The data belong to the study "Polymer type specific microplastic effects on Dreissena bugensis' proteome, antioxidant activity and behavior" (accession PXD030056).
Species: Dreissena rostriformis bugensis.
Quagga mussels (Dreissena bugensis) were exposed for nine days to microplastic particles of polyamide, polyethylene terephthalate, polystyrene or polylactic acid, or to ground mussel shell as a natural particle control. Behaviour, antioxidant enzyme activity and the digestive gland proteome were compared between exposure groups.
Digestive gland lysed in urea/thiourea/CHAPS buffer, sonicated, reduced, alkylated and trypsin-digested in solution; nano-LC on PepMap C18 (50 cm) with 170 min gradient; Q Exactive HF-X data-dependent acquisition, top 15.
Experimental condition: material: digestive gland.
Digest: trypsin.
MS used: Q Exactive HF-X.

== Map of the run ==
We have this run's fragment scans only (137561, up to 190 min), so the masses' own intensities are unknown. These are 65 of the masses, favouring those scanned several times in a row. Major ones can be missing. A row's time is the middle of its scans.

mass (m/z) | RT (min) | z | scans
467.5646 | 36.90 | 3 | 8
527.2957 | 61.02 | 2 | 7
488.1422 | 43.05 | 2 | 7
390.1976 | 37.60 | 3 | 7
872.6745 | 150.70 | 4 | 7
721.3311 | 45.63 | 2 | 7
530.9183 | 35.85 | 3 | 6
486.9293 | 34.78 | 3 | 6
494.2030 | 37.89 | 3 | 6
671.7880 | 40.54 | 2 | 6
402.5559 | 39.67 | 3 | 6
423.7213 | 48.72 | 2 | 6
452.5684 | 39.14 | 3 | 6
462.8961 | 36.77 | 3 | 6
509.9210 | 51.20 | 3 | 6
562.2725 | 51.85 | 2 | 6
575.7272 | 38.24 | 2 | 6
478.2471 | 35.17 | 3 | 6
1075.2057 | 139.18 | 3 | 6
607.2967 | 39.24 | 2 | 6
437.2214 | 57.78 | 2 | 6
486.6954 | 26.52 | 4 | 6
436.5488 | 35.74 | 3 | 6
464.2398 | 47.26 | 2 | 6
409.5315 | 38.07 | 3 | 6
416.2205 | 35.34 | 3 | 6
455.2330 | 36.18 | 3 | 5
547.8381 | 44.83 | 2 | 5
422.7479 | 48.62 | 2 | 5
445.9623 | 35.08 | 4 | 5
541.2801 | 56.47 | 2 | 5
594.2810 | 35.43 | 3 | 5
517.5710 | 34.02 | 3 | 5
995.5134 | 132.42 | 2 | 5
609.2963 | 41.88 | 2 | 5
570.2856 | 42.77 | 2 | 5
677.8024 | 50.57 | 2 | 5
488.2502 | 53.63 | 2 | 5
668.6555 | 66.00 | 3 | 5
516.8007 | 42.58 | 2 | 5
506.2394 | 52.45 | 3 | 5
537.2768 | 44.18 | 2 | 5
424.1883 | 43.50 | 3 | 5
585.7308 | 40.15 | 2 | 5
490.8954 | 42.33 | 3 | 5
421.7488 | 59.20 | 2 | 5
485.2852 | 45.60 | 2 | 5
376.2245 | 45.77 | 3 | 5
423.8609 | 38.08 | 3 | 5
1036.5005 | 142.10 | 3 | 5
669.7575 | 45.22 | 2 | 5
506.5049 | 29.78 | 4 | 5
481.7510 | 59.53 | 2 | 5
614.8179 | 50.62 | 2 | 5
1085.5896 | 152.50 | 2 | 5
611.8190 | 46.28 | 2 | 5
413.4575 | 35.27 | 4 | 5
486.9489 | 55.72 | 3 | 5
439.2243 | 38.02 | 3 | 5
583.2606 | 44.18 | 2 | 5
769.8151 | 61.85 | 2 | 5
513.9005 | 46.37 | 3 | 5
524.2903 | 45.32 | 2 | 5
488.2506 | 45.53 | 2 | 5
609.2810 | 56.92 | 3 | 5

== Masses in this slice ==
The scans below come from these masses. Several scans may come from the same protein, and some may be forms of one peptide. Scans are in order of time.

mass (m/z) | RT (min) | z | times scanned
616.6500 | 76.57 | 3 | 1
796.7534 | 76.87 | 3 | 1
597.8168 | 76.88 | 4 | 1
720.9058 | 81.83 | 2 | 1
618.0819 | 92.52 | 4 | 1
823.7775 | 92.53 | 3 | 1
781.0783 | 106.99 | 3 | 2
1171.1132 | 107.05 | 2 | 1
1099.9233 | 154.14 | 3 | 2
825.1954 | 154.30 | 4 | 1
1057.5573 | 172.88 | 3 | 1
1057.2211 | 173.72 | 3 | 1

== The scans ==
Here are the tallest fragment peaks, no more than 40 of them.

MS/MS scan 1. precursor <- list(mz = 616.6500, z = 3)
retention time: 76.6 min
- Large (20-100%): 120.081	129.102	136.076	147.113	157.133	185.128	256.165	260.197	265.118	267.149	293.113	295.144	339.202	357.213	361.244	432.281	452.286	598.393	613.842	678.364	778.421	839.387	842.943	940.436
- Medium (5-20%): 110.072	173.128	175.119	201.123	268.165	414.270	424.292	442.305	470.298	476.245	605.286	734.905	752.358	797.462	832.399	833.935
Proposed sequence: YESLELC[Carbamidomethyl]RPVIQQGR, 0.99
Ions assigned:
imm Y: 136.076
y1: 175.119
a2: 265.118
b2: 293.113
y10^2: 613.842
y11^2: 678.364
y12^2: 734.905
y13^2: 778.421
y7: 797.462
y14-H2O^2: 833.935
y14^2: 842.943

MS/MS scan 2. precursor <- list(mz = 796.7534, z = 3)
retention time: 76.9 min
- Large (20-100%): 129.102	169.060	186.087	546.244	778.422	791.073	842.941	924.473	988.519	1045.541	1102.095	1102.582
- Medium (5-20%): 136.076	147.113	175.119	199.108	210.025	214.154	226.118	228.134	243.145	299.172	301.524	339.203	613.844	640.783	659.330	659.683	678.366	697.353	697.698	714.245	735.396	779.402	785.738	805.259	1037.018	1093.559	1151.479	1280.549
Compared with scan 1, the neutral mass is about 540.31 Da heavier. Recurring here: scan 1's y1, y10^2, y11^2, y13^2 and y14^2.
Proposed sequence: GQLNKYESLELC[Carbamidomethyl]RPVIQQGR, 0.90
Ions assigned:
imm Y: 136.076
b2-NH3: 169.060
y1: 175.119
b2: 186.087
int LN: 228.134
int NK: 243.145
b3: 299.172
y10^2: 613.844
y11^2: 678.366
y13^2: 778.422
precursor-NH3^3: 791.073
y14^2: 842.941
y15^2: 924.473
y16^2: 988.519
y17-NH3^2: 1037.018
y17^2: 1045.541
y18-NH3^2: 1093.559
y18^2: 1102.095

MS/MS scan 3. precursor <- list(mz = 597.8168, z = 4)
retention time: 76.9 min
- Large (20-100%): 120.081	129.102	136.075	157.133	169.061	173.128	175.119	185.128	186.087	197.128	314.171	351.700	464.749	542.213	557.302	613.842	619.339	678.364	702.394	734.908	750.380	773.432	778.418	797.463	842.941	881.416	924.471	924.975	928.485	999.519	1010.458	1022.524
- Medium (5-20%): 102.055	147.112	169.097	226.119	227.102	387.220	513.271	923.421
Same neutral mass as scan 2, in a different charge state and at about the same time. Recurring here: scan 2's b2, y1, y10^2, y11^2, y13^2, y14^2 and y15^2.
Proposed sequence: GQLNKYESLELC[Carbamidomethyl]RPVIQQGR, 0.99
Ions assigned:
imm E: 102.055
imm Y: 136.075
b2-NH3: 169.061
y1: 175.119
b2: 186.087
y9^2: 557.302
y10^2: 613.842
y11^2: 678.364
y12^2: 734.908
y13^2: 778.418
y7: 797.463
y14^2: 842.941
y15^2: 924.471
y15^2 M+1: 924.975

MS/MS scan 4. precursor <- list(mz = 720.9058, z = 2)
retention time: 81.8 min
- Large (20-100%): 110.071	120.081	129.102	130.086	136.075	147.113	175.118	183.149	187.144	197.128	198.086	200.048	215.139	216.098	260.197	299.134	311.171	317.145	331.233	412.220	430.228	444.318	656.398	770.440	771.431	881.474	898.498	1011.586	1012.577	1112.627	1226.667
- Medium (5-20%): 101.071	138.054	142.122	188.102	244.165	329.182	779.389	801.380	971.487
Proposed sequence: ITNTLQNPDLALK, 0.99
Ions assigned:
imm Q: 101.071
y1-H2O: 129.102
y1-NH3: 130.086
y1: 147.113
a2: 187.144
int TN-CO: 188.102
b2-H2O: 197.128
int TN-H2O: 198.086
b2: 215.139
int TN: 216.098
y2: 260.197
int TNT-H2O: 299.134
b3-H2O: 311.171
int TNT: 317.145
b3: 329.182
y3: 331.233
b4-H2O: 412.220
b4: 430.228
y4: 444.318
y6: 656.398
y7: 770.440
y8-NH3: 881.474
y8: 898.498
y9: 1011.586
y10: 1112.627
y11: 1226.667

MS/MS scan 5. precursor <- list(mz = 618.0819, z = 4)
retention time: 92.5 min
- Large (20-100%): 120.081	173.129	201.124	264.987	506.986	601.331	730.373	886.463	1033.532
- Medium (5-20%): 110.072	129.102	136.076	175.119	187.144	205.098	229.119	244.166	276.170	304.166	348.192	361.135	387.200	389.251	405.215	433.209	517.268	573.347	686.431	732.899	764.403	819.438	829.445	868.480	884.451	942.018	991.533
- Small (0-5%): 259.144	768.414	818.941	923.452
Proposed sequence: ISGDTIFVTAPHDATSGIIGVNRK, 0.90
Ions assigned:
imm H: 110.072
imm F: 120.081
y1-H2O: 129.102
a2: 173.129
b2: 201.124
int FVT: 348.192
int SGDT: 361.135
y5: 573.347
y6: 686.431
y14^2: 732.899
y15^2: 768.414
y16^2: 818.941
y16^2 M+1: 819.438
y17^2: 868.480
y18^2: 942.018

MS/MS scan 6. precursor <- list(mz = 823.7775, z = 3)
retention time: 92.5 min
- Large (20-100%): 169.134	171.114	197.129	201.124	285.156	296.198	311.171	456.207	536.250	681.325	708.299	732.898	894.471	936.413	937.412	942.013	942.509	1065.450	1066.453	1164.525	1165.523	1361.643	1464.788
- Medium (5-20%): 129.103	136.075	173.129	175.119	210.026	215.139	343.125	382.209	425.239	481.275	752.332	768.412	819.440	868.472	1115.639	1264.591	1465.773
Same neutral mass as scan 5, at another charge and at about the same time. Recurring here: that scan's b2, y14^2, y15^2, y17^2 and y18^2.
Proposed sequence: ISGDTIFVTAPHDATSGIIGVNRK, 0.90
Ions assigned:
y1-H2O: 129.103
a2: 173.129
b2: 201.124
b5-H2O: 456.207
y14^2: 732.898
y15^2: 768.412
y17^2: 868.472
y18^2: 942.013
y18^2 M+1: 942.509
y11: 1115.639
y14: 1464.788

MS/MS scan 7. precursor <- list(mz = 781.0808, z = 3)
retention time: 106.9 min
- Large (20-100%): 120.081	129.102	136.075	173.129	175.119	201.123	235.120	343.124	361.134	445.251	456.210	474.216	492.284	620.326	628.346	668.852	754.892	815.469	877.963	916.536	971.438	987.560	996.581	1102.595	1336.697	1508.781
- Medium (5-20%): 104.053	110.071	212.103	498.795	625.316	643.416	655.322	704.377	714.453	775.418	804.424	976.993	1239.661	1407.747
Compared with scan 5, this peptide measures about 128.08 Da lighter. The peaks in common include scan 5's b2. Moved by the same mass, divided by the ion's charge: scan 5's y14^2 to 668.852 (y13^2 here), y15^2 to 704.377 (y14^2 here), y16^2 to 754.892 (y15^2 here), y17^2 to 804.424 (y16^2 here), y18^2 to 877.963 (y17^2 here).
Proposed sequence: ISGDTIFVTAPHDATSGIIGVNR, 0.90
Ions assigned:
imm H: 110.071
imm F: 120.081
a2: 173.129
y1: 175.119
b2: 201.123
int PH: 235.120
int SGDT: 361.134
y4: 445.251
b5-H2O: 456.210
b5: 474.216
b12^2: 620.326
y13^2: 668.852
y14^2: 704.377
y15^2: 754.892
y16^2: 804.424
y8: 815.469
y17^2: 877.963
y9: 916.536
y10: 987.560
b11: 1102.595
b12: 1239.661
y13: 1336.697
y14: 1407.747
y15: 1508.781

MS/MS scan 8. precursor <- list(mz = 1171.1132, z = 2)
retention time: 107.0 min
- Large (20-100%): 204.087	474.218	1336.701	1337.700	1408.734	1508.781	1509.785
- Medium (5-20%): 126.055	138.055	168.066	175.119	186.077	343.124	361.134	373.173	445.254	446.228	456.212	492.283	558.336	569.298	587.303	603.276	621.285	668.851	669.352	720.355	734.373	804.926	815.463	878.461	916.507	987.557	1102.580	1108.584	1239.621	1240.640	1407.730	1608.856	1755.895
The same neutral mass as scan 7, at another charge and at about the same time. Recurring here: that scan's y1, y4, y8, y10, y13, y13^2, y14 and y15.
Proposed sequence: ISGDTIFVTAPHDATSGIIGVNR, 0.99
Ions assigned:
y1: 175.119
int SGDT: 361.134
b4: 373.173
y4: 445.254
a5: 446.228
b5-H2O: 456.212
b5: 474.218
y5: 558.336
b6-H2O: 569.298
b6: 587.303
y13^2: 668.851
y13^2 M+1: 669.352
b7: 734.373
y8: 815.463
y9: 916.507
y10: 987.557
b11: 1102.580
b12: 1239.621
y13: 1336.701
y13 M+1: 1337.700
y14: 1407.730
y14 M+1: 1408.734
y15: 1508.781
y15 M+1: 1509.785

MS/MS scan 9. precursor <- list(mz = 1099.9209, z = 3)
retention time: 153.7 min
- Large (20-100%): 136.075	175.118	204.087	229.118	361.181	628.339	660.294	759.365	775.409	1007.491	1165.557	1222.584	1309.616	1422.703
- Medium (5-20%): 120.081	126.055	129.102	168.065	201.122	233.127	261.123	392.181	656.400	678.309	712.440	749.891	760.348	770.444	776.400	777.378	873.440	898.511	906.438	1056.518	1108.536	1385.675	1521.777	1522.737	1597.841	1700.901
Relative to scan 4, this peptide measures about 1856.94 Da heavier. The peaks in common include scan 4's y6, y7 and y8.
Proposed sequence: KGQVLSVSVEEDNIVPYITNTLQNPDLALK, 0.60 or something else, 0.40
Ions assigned:
y1-H2O: 129.102
imm Y: 136.075
y6: 656.400
b7: 712.440
b14^2: 749.891
y7: 770.444
y8: 898.511
b13: 1385.675
b15: 1597.841
y15: 1700.901
Likely interfering peptide: DLYANTVLSGGTTMFPGIADR (2+), giving y1 175.118, b2 229.118, y3 361.181, b3 392.181, y6 628.339, b6 678.309, y7 775.409, b7 777.378, y12 1222.584, y13 1309.616, y14 1422.703, y15 1521.777

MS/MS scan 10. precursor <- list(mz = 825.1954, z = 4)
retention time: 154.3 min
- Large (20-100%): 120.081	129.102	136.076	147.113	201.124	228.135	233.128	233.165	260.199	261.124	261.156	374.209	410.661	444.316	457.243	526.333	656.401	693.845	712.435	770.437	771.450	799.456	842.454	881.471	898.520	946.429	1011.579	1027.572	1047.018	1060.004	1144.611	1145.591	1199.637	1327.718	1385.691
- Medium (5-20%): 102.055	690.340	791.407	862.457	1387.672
Relative to scan 4, the neutral mass is about 1856.96 Da heavier. Recurring here: scan 4's y1, y2, y4, y6, y7 and y9.
Proposed sequence: KGQVLSVSVEEDNIVPYITNTLQNPDLALK, 0.90
Ions assigned:
imm E: 102.055
y1-H2O: 129.102
imm Y: 136.076
y1: 147.113
int LS: 201.124
int QV: 228.135
int PY-CO: 233.128
y2: 260.199
int PY: 261.124
int PYI: 374.209
y4: 444.316
b5: 526.333
y6: 656.401
int PYITNT: 690.340
b7: 712.435
y7: 770.437
b8: 799.456
y15-NH3^2: 842.454
y8-NH3: 881.471
b9: 898.520
y9: 1011.579
b10: 1027.572
y12: 1327.718
b13: 1385.691

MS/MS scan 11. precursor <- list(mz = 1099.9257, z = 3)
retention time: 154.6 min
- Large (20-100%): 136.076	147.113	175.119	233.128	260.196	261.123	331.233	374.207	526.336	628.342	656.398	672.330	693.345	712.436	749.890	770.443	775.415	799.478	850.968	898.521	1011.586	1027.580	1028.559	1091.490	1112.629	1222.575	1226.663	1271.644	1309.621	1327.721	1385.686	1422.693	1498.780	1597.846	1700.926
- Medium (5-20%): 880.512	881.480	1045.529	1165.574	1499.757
The same neutral mass as scan 10, at another charge and at about the same time. The peaks in common include that scan's b10, b13, y1, y2, y6, y7, y9 and y12.
Proposed sequence: KGQVLSVSVEEDNIVPYITNTLQNPDLALK, 0.99
Ions assigned:
imm Y: 136.076
y1: 147.113
int PY-CO: 233.128
y2: 260.196
int PY: 261.123
y3: 331.233
int PYI: 374.207
b5: 526.336
y6: 656.398
b13^2: 693.345
b7: 712.436
b14^2: 749.890
y7: 770.443
b8: 799.478
y15^2: 850.968
b9-H2O: 880.512
y8-NH3: 881.480
b9: 898.521
y9: 1011.586
b10: 1027.580
y10: 1112.629
y11: 1226.663
b12: 1271.644
y12: 1327.721
b13: 1385.686
b14: 1498.780
b15: 1597.846
y15: 1700.926

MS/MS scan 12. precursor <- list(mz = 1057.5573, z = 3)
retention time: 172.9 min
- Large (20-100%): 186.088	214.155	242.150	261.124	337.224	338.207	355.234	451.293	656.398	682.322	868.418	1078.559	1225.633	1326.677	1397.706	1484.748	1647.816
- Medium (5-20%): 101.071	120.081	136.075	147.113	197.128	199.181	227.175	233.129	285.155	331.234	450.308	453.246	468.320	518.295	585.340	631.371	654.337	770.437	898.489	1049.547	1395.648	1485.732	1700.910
Proposed sequence: GQVLSVSVEEDNIVPYITNTLQNPDLALK selected as M+1, 0.75 or GQVLSVSVEEDN[Deamidated]IVPYITNTLQNPDLALK, 0.15
A deamidated peptide is hard to tell from a heavier isotope of the unmodified one.
Ions assigned for the first candidate:
imm Q: 101.071
imm Y: 136.075
y1: 147.113
b2: 186.088
b3: 285.155
y3: 331.234
b7-NH3: 654.337
y6: 656.398
b8: 770.437
y8: 898.489
y15: 1700.910

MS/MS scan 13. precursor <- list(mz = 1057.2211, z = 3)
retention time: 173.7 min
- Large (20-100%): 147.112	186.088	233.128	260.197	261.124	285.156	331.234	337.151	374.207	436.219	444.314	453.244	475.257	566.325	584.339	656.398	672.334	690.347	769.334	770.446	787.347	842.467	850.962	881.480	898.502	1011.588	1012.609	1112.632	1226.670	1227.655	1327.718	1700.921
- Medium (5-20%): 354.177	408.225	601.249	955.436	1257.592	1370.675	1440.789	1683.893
Relative to scan 10, this peptide measures about 128.11 Da lighter. The peaks in common include scan 10's y1, y2, y4, y6, y9 and y12. Shifted by that mass: that scan's b13 to 1257.592 (b12 here).
Proposed sequence: GQVLSVSVEEDNIVPYITNTLQNPDLALK, 0.99
Ions assigned:
y1: 147.112
b2: 186.088
int PY-CO: 233.128
y2: 260.197
int PY: 261.124
b3: 285.156
y3: 331.234
int PYI: 374.207
y4: 444.314
int LQNP: 453.244
int PYIT: 475.257
b6-H2O: 566.325
b6: 584.339
y6: 656.398
int PYITNT: 690.347
b8: 770.446
y15^2: 850.962
b9-H2O: 881.480
y8: 898.502
y9: 1011.588
y10: 1112.632
y11: 1226.670
b12: 1257.592
y12: 1327.718
b13: 1370.675
y13: 1440.789
y15-NH3: 1683.893
y15: 1700.921

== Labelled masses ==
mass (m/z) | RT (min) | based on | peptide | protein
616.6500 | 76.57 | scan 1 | YESLELC[Carbamidomethyl]RPVIQQGR | Clathrin heavy chain linker core motif domain-containing protein (A0A9D4N2N6)
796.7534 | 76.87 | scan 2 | GQLNKYESLELC[Carbamidomethyl]RPVIQQGR | Clathrin heavy chain linker core motif domain-containing protein (A0A9D4N2N6)
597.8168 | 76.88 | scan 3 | GQLNKYESLELC[Carbamidomethyl]RPVIQQGR | Clathrin heavy chain linker core motif domain-containing protein (A0A9D4N2N6)
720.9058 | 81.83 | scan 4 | ITNTLQNPDLALK | Clathrin heavy chain linker core motif domain-containing protein (A0A9D4N2N6)
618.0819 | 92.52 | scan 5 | ISGDTIFVTAPHDATSGIIGVNRK | Clathrin heavy chain linker core motif domain-containing protein (A0A9D4N2N6)
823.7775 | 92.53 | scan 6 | ISGDTIFVTAPHDATSGIIGVNRK | Clathrin heavy chain linker core motif domain-containing protein (A0A9D4N2N6)
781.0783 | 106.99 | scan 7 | ISGDTIFVTAPHDATSGIIGVNR | Clathrin heavy chain linker core motif domain-containing protein (A0A9D4N2N6)
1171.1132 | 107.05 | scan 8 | ISGDTIFVTAPHDATSGIIGVNR | Clathrin heavy chain linker core motif domain-containing protein (A0A9D4N2N6)
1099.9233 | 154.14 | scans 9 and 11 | KGQVLSVSVEEDNIVPYITNTLQNPDLALK | Clathrin heavy chain linker core motif domain-containing protein (A0A9D4N2N6)
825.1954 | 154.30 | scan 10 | KGQVLSVSVEEDNIVPYITNTLQNPDLALK | Clathrin heavy chain linker core motif domain-containing protein (A0A9D4N2N6)
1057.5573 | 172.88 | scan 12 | GQVLSVSVEEDNIVPYITNTLQNPDLALK selected as M+1 (uncertain) | Clathrin heavy chain linker core motif domain-containing protein (A0A9D4N2N6)
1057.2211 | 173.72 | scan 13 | GQVLSVSVEEDNIVPYITNTLQNPDLALK | Clathrin heavy chain linker core motif domain-containing protein (A0A9D4N2N6)

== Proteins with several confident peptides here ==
- Scans 1, 2, 3, 4, 5, 6, 7, 8, 10, 11, 12 and 13: 7 peptides of Clathrin heavy chain linker core motif domain-containing protein (DPMN_010658, A0A9D4N2N6, Dreissena polymorpha). These scans cover residues 307-359 and 434-453 of its 727 residues. Scan 9 may belong here too.